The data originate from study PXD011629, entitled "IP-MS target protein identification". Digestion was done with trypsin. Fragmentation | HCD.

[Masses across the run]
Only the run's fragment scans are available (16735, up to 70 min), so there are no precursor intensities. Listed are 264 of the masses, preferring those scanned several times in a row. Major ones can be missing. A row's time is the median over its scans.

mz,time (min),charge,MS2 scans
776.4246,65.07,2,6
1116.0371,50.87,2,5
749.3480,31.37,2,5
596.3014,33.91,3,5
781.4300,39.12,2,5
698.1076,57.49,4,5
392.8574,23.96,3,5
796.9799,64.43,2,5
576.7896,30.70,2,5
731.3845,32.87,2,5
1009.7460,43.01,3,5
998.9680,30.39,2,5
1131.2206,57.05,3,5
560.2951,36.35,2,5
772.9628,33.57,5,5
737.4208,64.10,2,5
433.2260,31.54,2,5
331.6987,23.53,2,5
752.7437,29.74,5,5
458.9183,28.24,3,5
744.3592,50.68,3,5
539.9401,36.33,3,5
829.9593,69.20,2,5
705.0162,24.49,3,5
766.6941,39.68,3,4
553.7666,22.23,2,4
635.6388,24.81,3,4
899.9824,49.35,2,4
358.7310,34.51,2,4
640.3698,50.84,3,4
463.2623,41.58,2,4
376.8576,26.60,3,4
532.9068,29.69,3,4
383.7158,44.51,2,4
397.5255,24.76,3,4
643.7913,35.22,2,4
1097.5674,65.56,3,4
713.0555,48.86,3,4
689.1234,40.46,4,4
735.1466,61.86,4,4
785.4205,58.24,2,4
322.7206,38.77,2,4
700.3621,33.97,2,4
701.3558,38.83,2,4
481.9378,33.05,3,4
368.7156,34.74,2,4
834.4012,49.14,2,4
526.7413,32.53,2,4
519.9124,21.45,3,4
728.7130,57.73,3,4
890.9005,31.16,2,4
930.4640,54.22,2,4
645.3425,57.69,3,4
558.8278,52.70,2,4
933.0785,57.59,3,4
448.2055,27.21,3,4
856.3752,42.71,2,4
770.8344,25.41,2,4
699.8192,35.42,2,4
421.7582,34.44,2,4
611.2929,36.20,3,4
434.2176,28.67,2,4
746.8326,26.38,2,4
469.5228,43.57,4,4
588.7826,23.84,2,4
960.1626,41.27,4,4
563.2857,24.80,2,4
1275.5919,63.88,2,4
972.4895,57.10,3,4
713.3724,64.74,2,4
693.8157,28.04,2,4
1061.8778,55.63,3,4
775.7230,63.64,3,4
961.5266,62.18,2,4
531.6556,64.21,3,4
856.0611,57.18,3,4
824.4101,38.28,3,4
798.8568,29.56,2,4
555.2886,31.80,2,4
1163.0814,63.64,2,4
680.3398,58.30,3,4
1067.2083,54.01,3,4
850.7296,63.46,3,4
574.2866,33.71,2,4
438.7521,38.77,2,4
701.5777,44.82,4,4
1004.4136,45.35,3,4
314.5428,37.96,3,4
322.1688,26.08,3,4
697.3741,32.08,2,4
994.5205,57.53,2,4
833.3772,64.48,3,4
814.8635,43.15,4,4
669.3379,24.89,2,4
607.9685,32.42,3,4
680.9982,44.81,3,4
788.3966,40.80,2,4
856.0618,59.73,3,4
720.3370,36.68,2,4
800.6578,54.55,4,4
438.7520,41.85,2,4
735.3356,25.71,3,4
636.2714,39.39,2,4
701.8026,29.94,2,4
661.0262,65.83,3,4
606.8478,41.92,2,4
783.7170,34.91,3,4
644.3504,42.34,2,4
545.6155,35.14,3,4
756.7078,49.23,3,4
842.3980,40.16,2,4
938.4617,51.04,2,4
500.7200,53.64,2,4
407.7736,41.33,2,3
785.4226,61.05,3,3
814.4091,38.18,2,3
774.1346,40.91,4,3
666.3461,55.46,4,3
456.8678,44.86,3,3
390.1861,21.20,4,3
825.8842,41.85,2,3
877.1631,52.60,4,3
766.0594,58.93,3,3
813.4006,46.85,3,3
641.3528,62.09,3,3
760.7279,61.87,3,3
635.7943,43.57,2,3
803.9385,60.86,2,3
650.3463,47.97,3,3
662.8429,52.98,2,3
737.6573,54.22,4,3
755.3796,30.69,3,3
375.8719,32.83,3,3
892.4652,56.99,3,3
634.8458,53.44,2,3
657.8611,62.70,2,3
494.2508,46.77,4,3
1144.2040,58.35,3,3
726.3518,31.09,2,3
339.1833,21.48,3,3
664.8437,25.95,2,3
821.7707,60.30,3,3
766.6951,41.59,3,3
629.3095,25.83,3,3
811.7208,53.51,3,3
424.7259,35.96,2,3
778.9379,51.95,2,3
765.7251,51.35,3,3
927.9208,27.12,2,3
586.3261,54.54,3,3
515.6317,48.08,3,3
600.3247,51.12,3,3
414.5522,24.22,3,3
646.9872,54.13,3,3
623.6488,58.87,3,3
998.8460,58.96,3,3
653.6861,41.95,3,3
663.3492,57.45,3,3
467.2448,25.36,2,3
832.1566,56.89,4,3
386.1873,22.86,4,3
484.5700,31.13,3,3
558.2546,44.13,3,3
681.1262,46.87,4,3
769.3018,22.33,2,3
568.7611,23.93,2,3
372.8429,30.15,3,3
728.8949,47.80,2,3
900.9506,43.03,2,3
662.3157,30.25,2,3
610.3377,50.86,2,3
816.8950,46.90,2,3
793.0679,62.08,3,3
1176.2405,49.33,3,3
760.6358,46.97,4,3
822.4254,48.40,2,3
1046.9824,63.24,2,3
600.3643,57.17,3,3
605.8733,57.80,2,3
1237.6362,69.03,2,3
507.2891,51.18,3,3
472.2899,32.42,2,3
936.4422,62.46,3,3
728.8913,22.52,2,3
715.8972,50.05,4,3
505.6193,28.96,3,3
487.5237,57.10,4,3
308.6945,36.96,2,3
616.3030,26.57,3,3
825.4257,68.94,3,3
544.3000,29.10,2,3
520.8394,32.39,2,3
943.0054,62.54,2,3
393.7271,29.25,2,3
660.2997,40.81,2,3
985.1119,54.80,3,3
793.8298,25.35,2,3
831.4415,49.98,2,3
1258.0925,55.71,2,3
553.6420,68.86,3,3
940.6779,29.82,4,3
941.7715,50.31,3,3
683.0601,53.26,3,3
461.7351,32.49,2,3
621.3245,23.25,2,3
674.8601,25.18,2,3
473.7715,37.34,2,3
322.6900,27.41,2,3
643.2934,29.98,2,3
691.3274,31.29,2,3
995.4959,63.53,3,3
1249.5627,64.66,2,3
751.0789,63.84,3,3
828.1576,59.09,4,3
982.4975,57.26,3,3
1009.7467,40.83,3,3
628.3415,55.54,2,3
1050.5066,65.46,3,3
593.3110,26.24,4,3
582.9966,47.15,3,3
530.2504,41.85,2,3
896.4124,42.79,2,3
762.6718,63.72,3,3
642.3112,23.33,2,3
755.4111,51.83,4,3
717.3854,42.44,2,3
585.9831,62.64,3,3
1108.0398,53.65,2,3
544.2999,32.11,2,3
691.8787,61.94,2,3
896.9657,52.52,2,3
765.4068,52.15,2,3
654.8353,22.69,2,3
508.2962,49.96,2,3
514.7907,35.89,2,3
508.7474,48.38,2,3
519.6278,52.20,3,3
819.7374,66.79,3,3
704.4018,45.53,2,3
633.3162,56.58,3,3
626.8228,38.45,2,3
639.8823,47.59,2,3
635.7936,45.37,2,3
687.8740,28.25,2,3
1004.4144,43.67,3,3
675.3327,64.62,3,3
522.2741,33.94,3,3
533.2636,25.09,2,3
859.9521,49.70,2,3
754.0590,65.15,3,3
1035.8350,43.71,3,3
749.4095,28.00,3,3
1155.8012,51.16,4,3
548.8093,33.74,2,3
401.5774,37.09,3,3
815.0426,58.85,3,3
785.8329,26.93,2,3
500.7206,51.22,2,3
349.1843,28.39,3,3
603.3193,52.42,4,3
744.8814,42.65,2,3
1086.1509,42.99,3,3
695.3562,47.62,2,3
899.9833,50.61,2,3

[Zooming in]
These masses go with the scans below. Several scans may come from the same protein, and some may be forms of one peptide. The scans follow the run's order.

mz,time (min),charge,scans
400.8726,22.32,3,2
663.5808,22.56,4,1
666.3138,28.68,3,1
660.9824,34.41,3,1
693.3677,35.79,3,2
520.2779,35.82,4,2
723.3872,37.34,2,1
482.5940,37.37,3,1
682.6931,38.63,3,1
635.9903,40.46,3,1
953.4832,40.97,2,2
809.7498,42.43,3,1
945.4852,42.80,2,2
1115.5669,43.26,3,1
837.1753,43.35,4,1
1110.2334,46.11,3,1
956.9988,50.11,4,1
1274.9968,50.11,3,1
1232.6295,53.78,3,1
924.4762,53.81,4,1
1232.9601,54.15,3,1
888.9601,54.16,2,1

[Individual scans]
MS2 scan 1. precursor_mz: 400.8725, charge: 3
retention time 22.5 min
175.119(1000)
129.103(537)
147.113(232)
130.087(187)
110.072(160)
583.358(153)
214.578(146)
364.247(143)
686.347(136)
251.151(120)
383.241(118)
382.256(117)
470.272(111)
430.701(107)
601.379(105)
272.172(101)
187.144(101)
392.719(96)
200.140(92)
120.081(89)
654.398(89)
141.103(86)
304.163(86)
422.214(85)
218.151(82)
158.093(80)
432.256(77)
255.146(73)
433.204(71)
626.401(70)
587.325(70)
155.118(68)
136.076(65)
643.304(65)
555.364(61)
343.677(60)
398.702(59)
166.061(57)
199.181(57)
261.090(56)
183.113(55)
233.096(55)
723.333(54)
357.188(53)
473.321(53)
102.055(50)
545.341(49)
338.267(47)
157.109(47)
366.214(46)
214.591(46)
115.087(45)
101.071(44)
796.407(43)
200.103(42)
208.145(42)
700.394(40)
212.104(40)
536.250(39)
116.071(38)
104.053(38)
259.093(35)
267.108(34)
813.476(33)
Sequence: none found

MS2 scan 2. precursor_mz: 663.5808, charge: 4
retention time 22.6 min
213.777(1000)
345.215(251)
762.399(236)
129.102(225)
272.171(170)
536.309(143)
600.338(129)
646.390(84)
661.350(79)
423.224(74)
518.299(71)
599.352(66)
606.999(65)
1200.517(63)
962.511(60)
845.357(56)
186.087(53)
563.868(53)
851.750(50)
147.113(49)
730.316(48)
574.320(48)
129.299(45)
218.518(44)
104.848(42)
Sequence: VGQADDSTKPTN[+0.9840]KASSTSLTSTQPTK
Reliability: low, 45%
Alternatives: VGQ[+0.9840]ADDSTKPTNKASSTSLTSTQPTK - very low, 10%; other - low, 45%
Assigned peaks for the first candidate: 147.113: y1, 345.215: y3, 574.320: y5, 661.350: y6, 762.399: y7, 962.511: y9, 129.102: a2

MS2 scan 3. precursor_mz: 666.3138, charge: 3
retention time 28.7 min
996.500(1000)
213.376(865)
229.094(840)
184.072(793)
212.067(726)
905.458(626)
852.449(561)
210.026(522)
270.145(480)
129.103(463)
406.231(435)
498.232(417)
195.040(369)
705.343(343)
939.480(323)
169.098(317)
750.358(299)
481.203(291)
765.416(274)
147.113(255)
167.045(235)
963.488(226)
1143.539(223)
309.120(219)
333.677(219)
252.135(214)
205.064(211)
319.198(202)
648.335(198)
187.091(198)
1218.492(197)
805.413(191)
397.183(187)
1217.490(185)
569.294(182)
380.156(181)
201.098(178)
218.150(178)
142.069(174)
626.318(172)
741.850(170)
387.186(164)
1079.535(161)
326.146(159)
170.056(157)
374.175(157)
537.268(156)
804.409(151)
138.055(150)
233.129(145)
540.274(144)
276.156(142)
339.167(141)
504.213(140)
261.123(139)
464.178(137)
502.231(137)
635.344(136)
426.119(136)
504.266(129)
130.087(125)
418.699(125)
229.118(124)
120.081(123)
Sequence: NNPATPSTAM[+15.9949]GSSVPYSTAK
Reliability: high, 99%
Assigned peaks: 147.113: y1, 218.150: y2, 319.198: y3, 406.231: y4, 569.294: y5, 333.677: y6^2, 765.416: y7, 852.449: y8, 939.480: y9, 996.500: y10, 1143.539: y11, 750.358: y15^2, 229.094: b2, 326.146: b3, 397.183: b4, 498.232: b5, 129.103: y1-H2O, 130.087: y1-NH3, 648.335: y6-H2O, 1079.535: y11-CH4SO, 741.850: y15-NH3^2, 212.067: b2-NH3, 309.120: b3-NH3, 380.156: b4-NH3, 481.203: b5-NH3, 201.098: a2, 169.098: int. PA, 205.064: int. M[+15.9949]G, 233.129: int. PY-CO, 252.135: int. PAT-H2O, 261.123: int. PY, 270.145: int. PAT, 387.186: int. TPST, 504.213: int. PSTAM[+15.9949]

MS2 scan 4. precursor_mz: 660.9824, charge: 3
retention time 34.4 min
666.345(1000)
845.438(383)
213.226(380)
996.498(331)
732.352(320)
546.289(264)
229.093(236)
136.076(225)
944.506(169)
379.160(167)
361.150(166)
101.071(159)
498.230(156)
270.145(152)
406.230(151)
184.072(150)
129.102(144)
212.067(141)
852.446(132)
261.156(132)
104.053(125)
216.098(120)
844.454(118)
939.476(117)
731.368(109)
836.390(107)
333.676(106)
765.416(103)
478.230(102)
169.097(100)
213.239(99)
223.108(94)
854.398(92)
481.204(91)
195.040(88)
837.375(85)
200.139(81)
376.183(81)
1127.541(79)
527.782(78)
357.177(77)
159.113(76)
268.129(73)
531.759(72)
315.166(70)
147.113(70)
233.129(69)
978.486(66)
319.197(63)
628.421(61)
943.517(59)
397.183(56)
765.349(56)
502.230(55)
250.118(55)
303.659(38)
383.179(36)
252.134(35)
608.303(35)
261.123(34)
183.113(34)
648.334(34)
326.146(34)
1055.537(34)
Relative to scan 3, the neutral mass is about 15.99 Da lighter. Shared peaks include scan 3's y1, y3, y4, y6^2, y7, y8, y9 and y10. Shifted by that mass: scan 3's y11 to 1127.541.
Sequence: NNPATPSTAMGSSVPYSTAK
Reliability: high, 99%
Assigned peaks: 147.113: y1, 319.197: y3, 406.230: y4, 666.345: y6, 333.676: y6^2, 765.416: y7, 852.446: y8, 939.476: y9, 996.498: y10, 1127.541: y11, 229.093: b2, 326.146: b3, 397.183: b4, 498.230: b5, 854.398: b9, 129.102: y1-H2O, 200.139: y2-H2O, 648.334: y6-H2O, 978.486: y10-H2O, 212.067: b2-NH3, 481.204: b5-NH3, 765.349: b8-H2O, 836.390: b9-H2O, 837.375: b9-NH3, 169.097: int. PA, 233.129: int. PY-CO, 252.134: int. PAT-H2O, 261.123: int. PY, 270.145: int. PAT, 357.177: int. ATPS, 104.053: immonium M, 136.076: immonium Y
Apparently also in the isolation window: YSQVLANGLDNK, 2+, precursor 661.34. Ions: 261.156: y2, 376.183: y3, 379.160: b3, 478.230: b4, 546.289: y5, 731.368: y7, 844.454: y8, 943.517: y9

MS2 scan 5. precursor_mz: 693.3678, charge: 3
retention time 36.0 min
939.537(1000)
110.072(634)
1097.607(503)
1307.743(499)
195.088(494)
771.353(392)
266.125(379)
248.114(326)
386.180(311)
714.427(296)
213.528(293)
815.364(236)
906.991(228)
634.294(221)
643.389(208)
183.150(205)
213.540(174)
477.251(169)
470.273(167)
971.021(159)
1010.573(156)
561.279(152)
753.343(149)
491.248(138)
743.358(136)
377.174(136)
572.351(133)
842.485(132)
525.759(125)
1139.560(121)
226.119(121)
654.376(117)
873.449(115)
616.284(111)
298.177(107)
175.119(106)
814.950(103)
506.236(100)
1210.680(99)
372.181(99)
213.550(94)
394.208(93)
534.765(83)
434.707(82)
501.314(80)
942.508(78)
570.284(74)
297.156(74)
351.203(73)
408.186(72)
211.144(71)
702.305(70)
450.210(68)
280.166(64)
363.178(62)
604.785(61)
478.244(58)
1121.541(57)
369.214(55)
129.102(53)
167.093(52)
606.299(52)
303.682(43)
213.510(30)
Sequence: HGAPSPSHPISAPQAAAAAALR
Reliability: high, 99%
Assigned peaks: 175.119: y1, 501.314: y5, 572.351: y6, 643.389: y7, 714.427: y8, 842.485: y9, 939.537: y10, 470.273: y10^2, 1010.573: y11, 1097.607: y12, 1210.680: y13, 1307.743: y14, 654.376: y14^2, 814.950: y17^2, 906.991: y19^2, 942.508: y20^2, 971.021: y21^2, 195.088: b2, 266.125: b3, 363.178: b4, 450.210: b5, 634.294: b7, 771.353: b8, 386.180: b8^2, 434.707: b9^2, 491.248: b10^2, 534.765: b11^2, 1139.560: b12, 570.284: b12^2, 248.114: b3-H2O, 616.284: b7-H2O, 753.343: b8-H2O, 377.174: b8-H2O^2, 525.759: b11-H2O^2, 1121.541: b12-H2O, 561.279: b12-H2O^2, 167.093: a2, 606.299: a7, 743.358: a8, 183.150: int. PI-CO, 211.144: int. PI, 226.119: int. PQ, 280.166: int. PIS-H2O, 297.156: int. APQ, 298.177: int. PIS, 369.214: int. PISA, 506.236: int. PSPSH, 110.072: immonium H

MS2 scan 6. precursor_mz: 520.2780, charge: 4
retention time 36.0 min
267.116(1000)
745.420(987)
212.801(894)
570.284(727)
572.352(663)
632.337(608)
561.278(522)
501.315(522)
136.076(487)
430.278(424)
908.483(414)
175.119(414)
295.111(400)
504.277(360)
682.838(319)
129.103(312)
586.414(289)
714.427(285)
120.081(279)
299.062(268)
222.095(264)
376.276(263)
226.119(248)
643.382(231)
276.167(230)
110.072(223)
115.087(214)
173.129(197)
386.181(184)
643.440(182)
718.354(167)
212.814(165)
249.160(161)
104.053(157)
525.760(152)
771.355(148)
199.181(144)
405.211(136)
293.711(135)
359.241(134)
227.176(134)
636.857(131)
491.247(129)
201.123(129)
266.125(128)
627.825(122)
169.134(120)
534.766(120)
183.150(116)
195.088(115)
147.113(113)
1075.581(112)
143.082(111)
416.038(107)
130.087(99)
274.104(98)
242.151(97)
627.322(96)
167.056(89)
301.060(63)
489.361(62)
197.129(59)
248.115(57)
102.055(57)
Same neutral mass as scan 5, in a different charge state and at about the same time. The peaks in common include that scan's b8^2, b10^2, b11^2, b12^2, y1, y5, y6 and y8.
Sequence: HGAPSPSHPISAPQAAAAAALR
Reliability: high, 99%
Assigned peaks: 175.119: y1, 359.241: y3, 430.278: y4, 501.315: y5, 572.352: y6, 714.427: y8, 195.088: b2, 266.125: b3, 771.355: b8, 386.181: b8^2, 491.247: b10^2, 534.766: b11^2, 570.284: b12^2, 682.838: b14^2, 718.354: b15^2, 248.115: b3-H2O, 525.760: b11-H2O^2, 561.278: b12-H2O^2, 226.119: int. GAP, 110.072: immonium H

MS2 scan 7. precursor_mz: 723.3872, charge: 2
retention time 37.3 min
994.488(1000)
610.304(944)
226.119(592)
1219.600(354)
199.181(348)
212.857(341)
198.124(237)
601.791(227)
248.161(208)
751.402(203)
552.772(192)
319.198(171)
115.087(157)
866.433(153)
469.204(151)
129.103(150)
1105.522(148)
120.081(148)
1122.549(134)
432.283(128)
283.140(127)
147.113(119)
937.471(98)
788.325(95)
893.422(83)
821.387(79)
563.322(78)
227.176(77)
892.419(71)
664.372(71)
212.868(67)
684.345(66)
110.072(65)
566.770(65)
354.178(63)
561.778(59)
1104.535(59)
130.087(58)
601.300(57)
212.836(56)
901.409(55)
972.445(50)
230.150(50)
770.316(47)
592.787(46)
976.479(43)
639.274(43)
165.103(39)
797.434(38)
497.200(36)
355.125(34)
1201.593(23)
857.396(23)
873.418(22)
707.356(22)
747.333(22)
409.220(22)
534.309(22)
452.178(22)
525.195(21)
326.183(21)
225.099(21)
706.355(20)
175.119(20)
Sequence: IIPQGADSTMLATK
Reliability: high, 99%
Assigned peaks: 147.113: y1, 248.161: y2, 319.198: y3, 432.283: y4, 563.322: y5, 664.372: y6, 751.402: y7, 866.433: y8, 937.471: y9, 994.488: y10, 1122.549: y11, 561.778: y11^2, 1219.600: y12, 610.304: y12^2, 227.176: b2, 129.103: y1-H2O, 130.087: y1-NH3, 230.150: y2-H2O, 976.479: y10-H2O, 1104.535: y11-H2O, 1105.522: y11-NH3, 552.772: y11-H2O^2, 1201.593: y12-H2O, 601.300: y12-H2O^2, 601.791: y12-NH3^2, 199.181: a2, 198.124: int. PQ-CO, 226.119: int. PQ, 283.140: int. PQG, 354.178: int. PQGA, 469.204: int. PQGAD

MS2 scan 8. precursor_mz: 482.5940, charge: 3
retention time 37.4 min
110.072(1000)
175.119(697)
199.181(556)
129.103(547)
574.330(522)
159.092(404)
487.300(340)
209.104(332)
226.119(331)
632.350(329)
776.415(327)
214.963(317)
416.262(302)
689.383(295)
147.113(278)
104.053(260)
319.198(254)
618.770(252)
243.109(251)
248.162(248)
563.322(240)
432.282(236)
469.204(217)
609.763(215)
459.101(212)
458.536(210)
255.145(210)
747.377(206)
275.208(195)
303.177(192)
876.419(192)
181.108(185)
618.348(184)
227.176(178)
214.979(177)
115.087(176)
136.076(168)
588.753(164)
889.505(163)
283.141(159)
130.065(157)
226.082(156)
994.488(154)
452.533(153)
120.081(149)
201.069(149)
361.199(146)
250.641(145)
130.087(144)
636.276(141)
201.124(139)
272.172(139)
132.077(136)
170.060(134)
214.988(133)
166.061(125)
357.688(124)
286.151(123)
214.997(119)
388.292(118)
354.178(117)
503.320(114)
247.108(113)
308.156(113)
The same neutral mass as scan 7, in a different charge state and at about the same time. Recurring here: that scan's b2, y1, y2, y3, y4, y5 and y10.
Sequence: IIPQGADSTMLATK
Reliability: high, 99%
Assigned peaks: 147.113: y1, 248.162: y2, 319.198: y3, 432.282: y4, 563.322: y5, 994.488: y10, 227.176: b2, 129.103: y1-H2O, 130.087: y1-NH3, 199.181: a2, 104.053: immonium M
Apparently also in the isolation window: NQWQLSADDLKK, 3+, precursor 482.58. Ions: 243.109: b2, 275.208: y2, 388.292: y3, 503.320: y4, 618.348: y5, 689.383: y6, 776.415: y7, 889.505: y8

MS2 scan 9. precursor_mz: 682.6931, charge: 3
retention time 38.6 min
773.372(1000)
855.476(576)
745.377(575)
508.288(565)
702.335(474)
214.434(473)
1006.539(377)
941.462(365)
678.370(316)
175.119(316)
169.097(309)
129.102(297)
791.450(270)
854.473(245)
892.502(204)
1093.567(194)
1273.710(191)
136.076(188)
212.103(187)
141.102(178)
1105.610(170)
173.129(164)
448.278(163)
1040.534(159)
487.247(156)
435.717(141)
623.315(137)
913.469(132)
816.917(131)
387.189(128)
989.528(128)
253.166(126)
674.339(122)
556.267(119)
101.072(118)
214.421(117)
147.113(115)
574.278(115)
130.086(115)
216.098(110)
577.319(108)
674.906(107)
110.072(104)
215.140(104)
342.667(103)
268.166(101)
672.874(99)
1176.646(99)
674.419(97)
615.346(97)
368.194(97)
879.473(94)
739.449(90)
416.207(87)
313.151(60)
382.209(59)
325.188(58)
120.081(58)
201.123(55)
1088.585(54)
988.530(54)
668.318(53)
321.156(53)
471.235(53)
Sequence: RQMASQAPAVNTLTESTLK
Reliability: high, 99%
Assigned peaks: 147.113: y1, 448.278: y4, 577.319: y5, 678.370: y6, 791.450: y7, 892.502: y8, 1006.539: y9, 1105.610: y10, 1176.646: y11, 1273.710: y12, 672.874: y13^2, 416.207: b3, 487.247: b4, 574.278: b5, 702.335: b6, 773.372: b7, 387.189: b7^2, 435.717: b8^2, 941.462: b9, 471.235: b9^2, 1040.534: b10, 129.102: y1-H2O, 130.086: y1-NH3, 988.530: y9-H2O, 1088.585: y10-NH3, 556.267: b5-H2O, 342.667: b6-H2O^2, 674.339: a6, 745.377: a7, 913.469: a9, 141.102: int. AP-CO, 169.097: int. AP, 215.140: int. TL, 216.098: int. SQ, 268.166: int. PAV, 368.194: int. QAPA, 382.209: int. PAVN, 101.072: immonium Q

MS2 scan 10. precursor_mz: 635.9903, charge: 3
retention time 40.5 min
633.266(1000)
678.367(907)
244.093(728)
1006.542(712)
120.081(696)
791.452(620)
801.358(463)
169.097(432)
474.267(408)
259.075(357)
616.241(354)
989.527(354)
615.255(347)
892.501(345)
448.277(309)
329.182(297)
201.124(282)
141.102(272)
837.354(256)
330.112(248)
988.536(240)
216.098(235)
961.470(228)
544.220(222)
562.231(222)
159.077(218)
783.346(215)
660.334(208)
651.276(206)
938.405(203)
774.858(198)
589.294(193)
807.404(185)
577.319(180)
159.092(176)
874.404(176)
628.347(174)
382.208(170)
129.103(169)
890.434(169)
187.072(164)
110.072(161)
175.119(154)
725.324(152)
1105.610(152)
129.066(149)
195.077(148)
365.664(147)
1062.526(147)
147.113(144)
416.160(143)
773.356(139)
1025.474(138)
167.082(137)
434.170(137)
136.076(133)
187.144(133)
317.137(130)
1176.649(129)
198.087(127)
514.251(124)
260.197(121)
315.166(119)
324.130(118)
Against scan 9, this peptide measures about 140.11 Da lighter. Shared peaks include that scan's y4, y5, y6, y7, y8, y9, y10 and y11. Moved by the same mass: scan 9's b5 to 434.170 (b4 here), b6 to 562.231 (b5 here), b7 to 633.266 (b6 here), b9 to 801.358 (b8 here).
Sequence: QM[+15.9949]ASQAPAVNTLTESTLK
Reliability: high, 99%
Assigned peaks: 147.113: y1, 260.197: y2, 448.277: y4, 577.319: y5, 678.367: y6, 791.452: y7, 892.501: y8, 1006.542: y9, 1105.610: y10, 1176.649: y11, 434.170: b4, 562.231: b5, 633.266: b6, 801.358: b8, 129.103: y1-H2O, 988.536: y9-H2O, 628.347: y12-H2O^2, 259.075: b2-NH3, 330.112: b3-NH3, 416.160: b4-H2O, 544.220: b5-H2O, 615.255: b6-H2O, 616.241: b6-NH3, 783.346: b8-H2O, 141.102: int. AP-CO, 159.077: int. AS, 169.097: int. AP, 198.087: int. SQ-H2O, 216.098: int. SQ, 315.166: int. VNT, 329.182: int. NTL, 382.208: int. PAVN

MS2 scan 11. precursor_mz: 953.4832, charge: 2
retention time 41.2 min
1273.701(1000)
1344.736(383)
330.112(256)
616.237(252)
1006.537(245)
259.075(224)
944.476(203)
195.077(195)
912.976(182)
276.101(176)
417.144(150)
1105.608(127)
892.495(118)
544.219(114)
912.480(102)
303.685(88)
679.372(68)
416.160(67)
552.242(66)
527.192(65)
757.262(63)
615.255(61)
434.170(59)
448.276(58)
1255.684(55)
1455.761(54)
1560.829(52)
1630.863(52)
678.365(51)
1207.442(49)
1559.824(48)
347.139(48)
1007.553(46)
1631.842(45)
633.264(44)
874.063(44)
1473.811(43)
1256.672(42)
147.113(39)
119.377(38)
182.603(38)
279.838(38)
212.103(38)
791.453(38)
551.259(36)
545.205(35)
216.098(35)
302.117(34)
The same neutral mass as scan 10, in a different charge state. Shared peaks include that scan's b6, y1, y4, y6, y7, y8, y9 and y10.
Sequence: QM[+15.9949]ASQAPAVNTLTESTLK
Reliability: high, 99%
Assigned peaks: 147.113: y1, 448.276: y4, 678.365: y6, 791.453: y7, 892.495: y8, 1006.537: y9, 1105.608: y10, 1273.701: y12, 1344.736: y13, 1559.824: y15, 1630.863: y16, 276.101: b2, 347.139: b3, 434.170: b4, 633.264: b6, 1255.684: y12-H2O, 1256.672: y12-NH3, 1455.761: y14-NH3, 212.103: b2-CH4SO, 259.075: b2-NH3, 330.112: b3-NH3, 416.160: b4-H2O, 417.144: b4-NH3, 544.219: b5-H2O, 545.205: b5-NH3, 615.255: b6-H2O, 616.237: b6-NH3, 944.476: prec-H2O^2, 216.098: int. SQ, 1560.829: y15 13C

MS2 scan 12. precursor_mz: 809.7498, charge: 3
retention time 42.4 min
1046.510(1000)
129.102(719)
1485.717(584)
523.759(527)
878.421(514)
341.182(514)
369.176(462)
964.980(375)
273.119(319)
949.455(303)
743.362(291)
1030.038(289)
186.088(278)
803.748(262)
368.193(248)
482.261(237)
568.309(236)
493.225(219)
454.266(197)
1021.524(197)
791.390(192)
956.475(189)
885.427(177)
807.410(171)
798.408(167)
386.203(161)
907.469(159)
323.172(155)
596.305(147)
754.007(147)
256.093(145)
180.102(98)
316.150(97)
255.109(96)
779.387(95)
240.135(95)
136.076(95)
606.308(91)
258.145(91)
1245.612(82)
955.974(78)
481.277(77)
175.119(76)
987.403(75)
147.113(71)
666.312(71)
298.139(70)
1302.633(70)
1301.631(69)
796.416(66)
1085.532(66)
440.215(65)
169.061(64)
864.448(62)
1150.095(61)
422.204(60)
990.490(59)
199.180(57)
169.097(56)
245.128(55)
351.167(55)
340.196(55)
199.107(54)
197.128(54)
Sequence: QGSLIN[+0.9840]SLKPSGPTPASGQLSSGDK
Reliability: high, 98%
Assigned peaks: 147.113: y1, 493.225: y5, 606.308: y6, 791.390: y8, 878.421: y9, 949.455: y10, 1046.510: y11, 523.759: y11^2, 1301.631: y14, 1485.717: y16, 743.362: y16^2, 807.410: y17^2, 907.469: y19^2, 964.980: y20^2, 1021.524: y21^2, 1150.095: y24^2, 186.088: b2, 273.119: b3, 386.203: b4, 129.102: y1-H2O, 798.408: y17-H2O^2, 955.974: y20-H2O^2, 956.475: y20-NH3^2, 169.061: b2-NH3, 255.109: b3-H2O, 256.093: b3-NH3, 368.193: b4-H2O, 369.176: b4-NH3, 481.277: b5-H2O, 482.261: b5-NH3, 596.305: b6-H2O, 796.416: b8-H2O, 803.748: prec-H2O^3, 169.097: int. PA, 199.107: int. PT, 240.135: int. GSL-H2O, 258.145: int. GSL, 298.139: int. IN[+0.9840]S-H2O, 316.150: int. IN[+0.9840]S, 440.215: int. PSGPT, 1302.633: y14 13C

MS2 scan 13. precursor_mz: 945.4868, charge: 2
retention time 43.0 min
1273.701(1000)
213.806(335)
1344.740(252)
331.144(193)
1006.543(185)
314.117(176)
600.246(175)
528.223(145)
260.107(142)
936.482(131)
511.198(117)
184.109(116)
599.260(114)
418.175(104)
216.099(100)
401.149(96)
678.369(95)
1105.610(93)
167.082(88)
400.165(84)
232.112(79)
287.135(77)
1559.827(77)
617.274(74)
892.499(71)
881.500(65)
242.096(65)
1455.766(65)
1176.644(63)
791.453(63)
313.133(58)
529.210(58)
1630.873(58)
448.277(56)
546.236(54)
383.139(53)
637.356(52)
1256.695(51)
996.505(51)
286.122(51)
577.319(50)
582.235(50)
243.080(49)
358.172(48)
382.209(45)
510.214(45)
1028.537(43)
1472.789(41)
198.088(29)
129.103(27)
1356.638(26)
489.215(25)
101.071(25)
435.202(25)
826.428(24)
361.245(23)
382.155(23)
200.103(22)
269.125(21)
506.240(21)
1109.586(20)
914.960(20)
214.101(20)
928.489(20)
Compared with scan 10, this peptide measures about 15.99 Da lighter. Recurring here: that scan's y4, y5, y6, y7, y8, y9, y10 and y11. Moved by the same mass: that scan's b4 to 418.175, b5 to 546.236, b6 to 617.274.
Sequence: QMASQAPAVNTLTESTLK
Reliability: high, 99%
Assigned peaks: 361.245: y3, 448.277: y4, 577.319: y5, 678.369: y6, 791.453: y7, 892.499: y8, 1006.543: y9, 1105.610: y10, 1176.644: y11, 1273.701: y12, 637.356: y12^2, 1344.740: y13, 1472.789: y14, 1559.827: y15, 1630.873: y16, 260.107: b2, 331.144: b3, 418.175: b4, 546.236: b5, 617.274: b6, 129.103: y1-H2O, 1455.766: y14-NH3, 242.096: b2-H2O, 243.080: b2-NH3, 313.133: b3-H2O, 314.117: b3-NH3, 400.165: b4-H2O, 401.149: b4-NH3, 528.223: b5-H2O, 529.210: b5-NH3, 599.260: b6-H2O, 600.246: b6-NH3, 101.071: a1, 232.112: a2, 936.482: prec-H2O^2, 198.088: int. SQ-H2O, 200.103: int. QA, 216.099: int. SQ, 269.125: int. ASQ-H2O, 287.135: int. ASQ, 358.172: int. ASQA, 382.209: int. PAVN

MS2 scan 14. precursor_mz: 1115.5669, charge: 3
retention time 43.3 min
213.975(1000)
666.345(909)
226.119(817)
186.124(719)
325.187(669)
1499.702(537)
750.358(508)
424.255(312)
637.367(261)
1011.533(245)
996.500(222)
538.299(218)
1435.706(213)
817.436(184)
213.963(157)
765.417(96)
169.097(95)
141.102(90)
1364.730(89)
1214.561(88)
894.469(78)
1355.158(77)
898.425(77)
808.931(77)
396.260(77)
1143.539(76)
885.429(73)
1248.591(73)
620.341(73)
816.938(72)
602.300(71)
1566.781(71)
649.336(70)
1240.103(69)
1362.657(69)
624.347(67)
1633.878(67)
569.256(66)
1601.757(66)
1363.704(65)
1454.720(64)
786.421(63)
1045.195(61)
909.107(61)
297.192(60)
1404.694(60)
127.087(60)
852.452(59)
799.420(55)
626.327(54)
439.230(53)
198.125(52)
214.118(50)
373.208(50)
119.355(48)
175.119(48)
Against scan 3, this peptide measures about 1347.76 Da heavier. Shared peaks include that scan's y7, y8, y10, y11 and y15^2.
Sequence: NVPQVVNVQELKNNPATPSTAM[+15.9949]GSSVPYSTAK
Reliability: fairly high, 90%
Assigned peaks: 666.345: y6, 765.417: y7, 852.452: y8, 996.500: y10, 1143.539: y11, 1214.561: y12, 1499.702: y15, 750.358: y15^2, 214.118: b2, 439.230: b4, 538.299: b5, 637.367: b6, 1435.706: y15-CH4SO, 620.341: b6-NH3, 186.124: a2, 325.187: int. VPQ, 424.255: int. VPQV

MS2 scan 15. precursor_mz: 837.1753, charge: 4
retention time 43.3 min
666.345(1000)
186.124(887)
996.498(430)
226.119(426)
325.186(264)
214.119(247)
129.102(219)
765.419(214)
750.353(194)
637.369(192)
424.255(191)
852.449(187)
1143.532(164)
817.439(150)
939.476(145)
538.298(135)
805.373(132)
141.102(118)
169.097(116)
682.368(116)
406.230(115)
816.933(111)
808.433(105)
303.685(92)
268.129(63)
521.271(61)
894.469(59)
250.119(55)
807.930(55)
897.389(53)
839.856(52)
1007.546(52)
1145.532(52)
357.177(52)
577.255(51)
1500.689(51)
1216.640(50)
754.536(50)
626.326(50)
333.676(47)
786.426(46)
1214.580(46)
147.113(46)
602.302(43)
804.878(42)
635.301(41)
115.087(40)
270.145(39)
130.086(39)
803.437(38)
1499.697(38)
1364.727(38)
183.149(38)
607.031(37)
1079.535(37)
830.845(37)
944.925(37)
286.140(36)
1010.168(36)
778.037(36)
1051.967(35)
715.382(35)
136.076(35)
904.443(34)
Sequence: NVPQVVNVQELKNNPATPSTAM[+15.9949]GSSVPYSTAK via the M+1 peak
Reliability: fairly high, 85%
Alternatives: other - very low, 15%
Assigned peaks: 147.113: y1, 406.230: y4, 666.345: y6, 333.676: y6^2, 765.419: y7, 852.449: y8, 939.476: y9, 996.498: y10, 1143.532: y11, 1214.580: y12, 1499.697: y15, 750.353: y15^2, 214.119: b2, 538.298: b5, 637.369: b6, 129.102: y1-H2O, 130.086: y1-NH3, 1079.535: y11-CH4SO, 521.271: b5-NH3, 186.124: a2, 141.102: int. PA-CO, 169.097: int. PA, 226.119: int. PQ, 268.129: int. TPS-H2O, 270.145: int. PAT, 286.140: int. TPS, 325.186: int. VPQ, 357.177: int. VQE, 424.255: int. VPQV, 136.076: immonium Y, 1500.689: y15 13C

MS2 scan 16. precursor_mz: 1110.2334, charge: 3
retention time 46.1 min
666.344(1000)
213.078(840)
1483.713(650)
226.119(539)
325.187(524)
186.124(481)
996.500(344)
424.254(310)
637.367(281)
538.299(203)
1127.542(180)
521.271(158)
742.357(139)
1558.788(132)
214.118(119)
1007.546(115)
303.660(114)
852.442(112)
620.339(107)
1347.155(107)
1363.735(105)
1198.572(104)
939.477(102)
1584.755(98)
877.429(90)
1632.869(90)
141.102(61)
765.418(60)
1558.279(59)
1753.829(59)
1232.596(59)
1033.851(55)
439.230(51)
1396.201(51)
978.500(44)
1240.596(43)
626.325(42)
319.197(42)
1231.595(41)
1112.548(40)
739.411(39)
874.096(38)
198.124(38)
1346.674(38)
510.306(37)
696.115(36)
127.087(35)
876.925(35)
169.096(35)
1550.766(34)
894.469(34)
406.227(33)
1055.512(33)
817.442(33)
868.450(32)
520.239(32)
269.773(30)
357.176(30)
Against scan 14, this peptide measures about 16.00 Da lighter. The peaks in common include that scan's b2, b4, b5, b6, y6, y7, y8 and y10. Shifted by that mass, divided by the ion's charge: that scan's y11 to 1127.542, y12 to 1198.572, y15 to 1483.713, y15^2 to 742.357.
Sequence: NVPQVVNVQELKNNPATPSTAMGSSVPYSTAK
Reliability: high, 99%
Assigned peaks: 319.197: y3, 406.227: y4, 666.344: y6, 765.418: y7, 852.442: y8, 939.477: y9, 996.500: y10, 1127.542: y11, 1198.572: y12, 1483.713: y15, 742.357: y15^2, 1584.755: y16, 876.925: y18^2, 1346.674: y26^2, 1396.201: y27^2, 1558.279: y30^2, 214.118: b2, 439.230: b4, 538.299: b5, 637.367: b6, 1231.595: y24-NH3^2, 521.271: b5-NH3, 620.339: b6-NH3, 186.124: a2, 510.306: a5, 141.102: int. PA-CO, 169.096: int. PA, 198.124: int. PQ-CO, 226.119: int. PQ, 325.187: int. VPQ, 357.176: int. VQE, 424.254: int. VPQV, 520.239: int. PYSTA, 1558.788: y30^2 13C

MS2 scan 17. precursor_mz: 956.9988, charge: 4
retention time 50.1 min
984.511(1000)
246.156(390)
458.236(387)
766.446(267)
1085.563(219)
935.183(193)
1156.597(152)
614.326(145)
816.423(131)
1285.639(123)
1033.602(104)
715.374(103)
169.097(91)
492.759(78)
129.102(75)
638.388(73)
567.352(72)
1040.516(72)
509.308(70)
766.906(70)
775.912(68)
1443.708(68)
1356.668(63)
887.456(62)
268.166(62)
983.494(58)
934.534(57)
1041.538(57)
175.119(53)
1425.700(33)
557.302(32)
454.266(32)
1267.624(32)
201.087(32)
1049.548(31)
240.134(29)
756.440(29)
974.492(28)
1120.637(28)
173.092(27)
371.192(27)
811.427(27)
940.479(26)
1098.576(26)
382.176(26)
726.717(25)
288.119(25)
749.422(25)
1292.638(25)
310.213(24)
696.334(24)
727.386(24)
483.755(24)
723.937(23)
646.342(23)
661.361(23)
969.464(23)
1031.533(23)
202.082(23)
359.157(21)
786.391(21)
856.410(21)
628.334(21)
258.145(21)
Sequence: KEPVLAQPAVSNSGTAASSTSLVALSAEATPATTGVPDAR via the M+2 peak
Reliability: high, 99%
Assigned peaks: 175.119: y1, 246.156: y2, 458.236: y4, 557.302: y5, 614.326: y6, 715.374: y7, 816.423: y8, 887.456: y9, 984.511: y10, 492.759: y10^2, 1085.563: y11, 1156.597: y12, 1285.639: y13, 1356.668: y14, 1443.708: y15, 258.145: b2, 454.266: b4, 567.352: b5, 638.388: b6, 766.446: b7, 934.534: b9, 1033.602: b10, 1120.637: b11, 661.361: b13^2, 775.912: b16^2, 811.427: b17^2, 1098.576: b23^2, 483.755: y10-H2O^2, 1267.624: y13-H2O, 1425.700: y15-H2O, 240.134: b2-H2O, 169.097: b3-H2O^2, 749.422: b7-NH3, 766.906: b16-H2O^2, 940.479: b20-NH3^2, 983.494: b21-H2O^2, 173.092: int. TA, 201.087: int. AE, 202.082: int. SN, 268.166: int. PAV, 288.119: int. SAE, 310.213: int. PVL, 359.157: int. SAEA, 371.192: int. TPAT, 509.308: int. PVLAQ

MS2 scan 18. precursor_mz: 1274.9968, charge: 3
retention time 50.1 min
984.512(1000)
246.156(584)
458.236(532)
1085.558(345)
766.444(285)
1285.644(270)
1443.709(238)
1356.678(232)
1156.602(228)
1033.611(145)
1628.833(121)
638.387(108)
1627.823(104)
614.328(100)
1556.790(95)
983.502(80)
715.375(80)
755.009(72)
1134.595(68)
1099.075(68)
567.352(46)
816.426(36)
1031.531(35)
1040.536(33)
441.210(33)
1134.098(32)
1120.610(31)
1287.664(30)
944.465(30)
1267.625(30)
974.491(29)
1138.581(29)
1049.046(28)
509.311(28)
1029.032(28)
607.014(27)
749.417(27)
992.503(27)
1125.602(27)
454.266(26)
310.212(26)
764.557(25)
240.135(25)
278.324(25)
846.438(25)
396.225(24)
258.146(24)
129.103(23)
Sequence: KEPVLAQPAVSNSGTAASSTSLVALSAEATPATTGVPDAR
Reliability: high, 99%
Assigned peaks: 246.156: y2, 458.236: y4, 614.328: y6, 715.375: y7, 816.426: y8, 984.512: y10, 1085.558: y11, 1156.602: y12, 1285.644: y13, 1356.678: y14, 1443.709: y15, 1556.790: y16, 1627.823: y17, 1628.833: y35^2, 258.146: b2, 454.266: b4, 567.352: b5, 638.387: b6, 766.444: b7, 1033.611: b10, 992.503: b21^2, 1049.046: b22^2, 1134.098: b24^2, 441.210: y4-NH3, 1138.581: y12-H2O, 1267.625: y13-H2O, 240.135: b2-H2O, 749.417: b7-NH3, 846.438: b18-NH3^2, 983.502: b21-H2O^2, 1040.536: b22-NH3^2, 310.212: int. PVL, 396.225: int. QPAV, 509.311: int. PVLAQ, 1134.595: b24^2 13C

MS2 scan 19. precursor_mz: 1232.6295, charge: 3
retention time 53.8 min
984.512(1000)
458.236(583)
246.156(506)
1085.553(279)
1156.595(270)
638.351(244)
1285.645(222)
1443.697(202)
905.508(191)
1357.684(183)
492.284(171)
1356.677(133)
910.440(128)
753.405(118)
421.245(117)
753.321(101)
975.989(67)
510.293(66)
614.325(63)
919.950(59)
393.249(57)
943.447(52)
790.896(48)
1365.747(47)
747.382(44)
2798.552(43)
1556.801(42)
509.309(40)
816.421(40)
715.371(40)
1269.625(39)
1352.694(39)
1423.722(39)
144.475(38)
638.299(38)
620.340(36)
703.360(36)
Sequence: EPVLAQPAVSNSGTAASSTSLVALSAEATPATTGVPDAR via the M+1 peak
Reliability: fairly high, 90%
Assigned peaks: 246.156: y2, 458.236: y4, 614.325: y6, 715.371: y7, 816.421: y8, 984.512: y10, 1085.553: y11, 1156.595: y12, 1285.645: y13, 1356.677: y14, 1443.697: y15, 1556.801: y16, 510.293: b5, 638.351: b6, 905.508: b9, 421.245: b4-H2O, 492.284: b5-H2O, 620.340: b6-H2O, 509.309: int. PVLAQ, 1357.684: y14 13C

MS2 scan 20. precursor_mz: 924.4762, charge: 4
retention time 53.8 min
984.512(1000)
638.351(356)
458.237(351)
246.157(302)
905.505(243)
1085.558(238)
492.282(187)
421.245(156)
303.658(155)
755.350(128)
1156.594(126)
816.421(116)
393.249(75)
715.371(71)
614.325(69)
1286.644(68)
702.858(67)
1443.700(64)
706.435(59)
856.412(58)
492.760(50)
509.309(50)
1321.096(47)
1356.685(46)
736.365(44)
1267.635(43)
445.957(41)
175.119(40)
Relative to scan 18, this peptide measures about 128.09 Da lighter. Shared peaks include scan 18's y6, y7, y8, y10, y11, y12, y14 and y15. Shifted by that mass: that scan's b7 to 638.351 (b6 here), b10 to 905.505 (b9 here).
Sequence: EPVLAQPAVSNSGTAASSTSLVALSAEATPATTGVPDAR
Reliability: fairly high, 90%
Assigned peaks: 175.119: y1, 246.157: y2, 458.237: y4, 614.325: y6, 715.371: y7, 816.421: y8, 984.512: y10, 492.760: y10^2, 1085.558: y11, 1156.594: y12, 1356.685: y14, 1443.700: y15, 638.351: b6, 905.505: b9, 1267.635: y13-H2O, 1286.644: y28-NH3^2, 421.245: b4-H2O, 492.282: b5-H2O, 509.309: int. PVLAQ

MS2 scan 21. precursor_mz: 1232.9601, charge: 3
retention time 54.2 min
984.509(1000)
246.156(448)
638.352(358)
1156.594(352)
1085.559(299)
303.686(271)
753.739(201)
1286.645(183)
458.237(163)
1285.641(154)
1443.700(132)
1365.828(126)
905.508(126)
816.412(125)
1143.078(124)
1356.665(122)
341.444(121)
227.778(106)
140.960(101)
Sequence: EPVLAQPAVSN[+0.9840]SGTAASSTSLVALSAEATPATTGVPDAR via the M+1 peak
Reliability: medium, 80%
Alternatives: EPVLAQPAVSNSGTAASSTSLVALSAEATPATTGVPDAR via the M+2 peak - very low, 10%
Assigned peaks for the first candidate: 246.156: y2, 458.237: y4, 816.412: y8, 984.509: y10, 1085.559: y11, 1156.594: y12, 1285.641: y13, 1356.665: y14, 1443.700: y15, 638.352: b6, 905.508: b9, 1286.645: y28-NH3^2

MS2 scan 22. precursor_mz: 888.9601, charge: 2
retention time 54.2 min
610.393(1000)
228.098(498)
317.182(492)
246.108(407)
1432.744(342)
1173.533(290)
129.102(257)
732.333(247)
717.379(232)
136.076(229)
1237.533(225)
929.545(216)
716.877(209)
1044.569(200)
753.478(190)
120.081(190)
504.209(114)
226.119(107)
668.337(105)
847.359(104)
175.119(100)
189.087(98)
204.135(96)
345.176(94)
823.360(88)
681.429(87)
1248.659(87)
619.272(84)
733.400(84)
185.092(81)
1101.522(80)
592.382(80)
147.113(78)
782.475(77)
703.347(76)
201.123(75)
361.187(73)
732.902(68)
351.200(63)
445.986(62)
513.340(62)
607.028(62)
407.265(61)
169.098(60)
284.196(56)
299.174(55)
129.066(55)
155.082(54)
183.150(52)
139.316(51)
Sequence: TSGVPSGFN[+0.9840]FTAPPVLGK
Reliability: high, 99%
Assigned peaks: 147.113: y1, 204.135: y2, 513.340: y5, 610.393: y6, 681.429: y7, 782.475: y8, 929.545: y9, 1044.569: y10, 1248.659: y12, 1432.744: y14, 716.877: y14^2, 189.087: b2, 246.108: b3, 345.176: b4, 129.102: y1-H2O, 228.098: b3-H2O, 317.182: a4, 169.098: int. AP, 185.092: int. PS, 407.265: int. PPVL, 504.209: int. PSGFN[+0.9840], 120.081: immonium F, 717.379: y14^2 13C

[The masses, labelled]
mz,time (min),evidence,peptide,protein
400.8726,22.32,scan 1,not assigned,-
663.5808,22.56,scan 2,VGQADDSTKPTN[+0.9840]KASSTSLTSTQPTK (only a guess),"NUP214, if the peptide is right"
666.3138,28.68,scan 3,NNPATPSTAM[+15.9949]GSSVPYSTAK,NUP214
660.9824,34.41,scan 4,NNPATPSTAMGSSVPYSTAK,NUP214
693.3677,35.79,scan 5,HGAPSPSHPISAPQAAAAAALR,NUP214
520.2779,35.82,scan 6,HGAPSPSHPISAPQAAAAAALR,NUP214
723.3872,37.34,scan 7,IIPQGADSTMLATK,NUP214
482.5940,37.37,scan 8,IIPQGADSTMLATK,NUP214
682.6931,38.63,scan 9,RQMASQAPAVNTLTESTLK,NUP214
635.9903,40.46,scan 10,QM[+15.9949]ASQAPAVNTLTESTLK,NUP214
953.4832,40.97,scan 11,QM[+15.9949]ASQAPAVNTLTESTLK,NUP214
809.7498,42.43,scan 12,QGSLIN[+0.9840]SLKPSGPTPASGQLSSGDK,NUP214
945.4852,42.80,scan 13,QMASQAPAVNTLTESTLK,NUP214
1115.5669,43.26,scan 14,NVPQVVNVQELKNNPATPSTAM[+15.9949]GSSVPYSTAK,NUP214
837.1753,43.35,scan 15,NVPQVVNVQELKNNPATPSTAM[+15.9949]GSSVPYSTAK via the M+1 peak,NUP214
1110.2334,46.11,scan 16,NVPQVVNVQELKNNPATPSTAMGSSVPYSTAK,NUP214
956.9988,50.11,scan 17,KEPVLAQPAVSNSGTAASSTSLVALSAEATPATTGVPDAR via the M+2 peak,NUP214
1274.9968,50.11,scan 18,KEPVLAQPAVSNSGTAASSTSLVALSAEATPATTGVPDAR,NUP214
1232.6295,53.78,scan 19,EPVLAQPAVSNSGTAASSTSLVALSAEATPATTGVPDAR via the M+1 peak,NUP214
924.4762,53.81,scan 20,EPVLAQPAVSNSGTAASSTSLVALSAEATPATTGVPDAR,NUP214
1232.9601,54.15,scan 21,EPVLAQPAVSN[+0.9840]SGTAASSTSLVALSAEATPATTGVPDAR via the M+1 peak (uncertain),NUP214
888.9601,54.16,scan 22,TSGVPSGFN[+0.9840]FTAPPVLGK,NUP214

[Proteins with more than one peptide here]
- Scans 3, 4, 5, 6, 7, 8, 9, 10, 11, 12, 13, 14, 15, 16, 17, 18, 19, 20, 21 and 22: 10 peptides of Nuclear pore complex protein Nup214 (NUP214, P35658, Homo sapiens). These scans cover residues 1060-1073, 1077-1149, 1165-1189, 1365-1382 and 1539-1578 of its 2090 residues. Scan 2 may belong here too.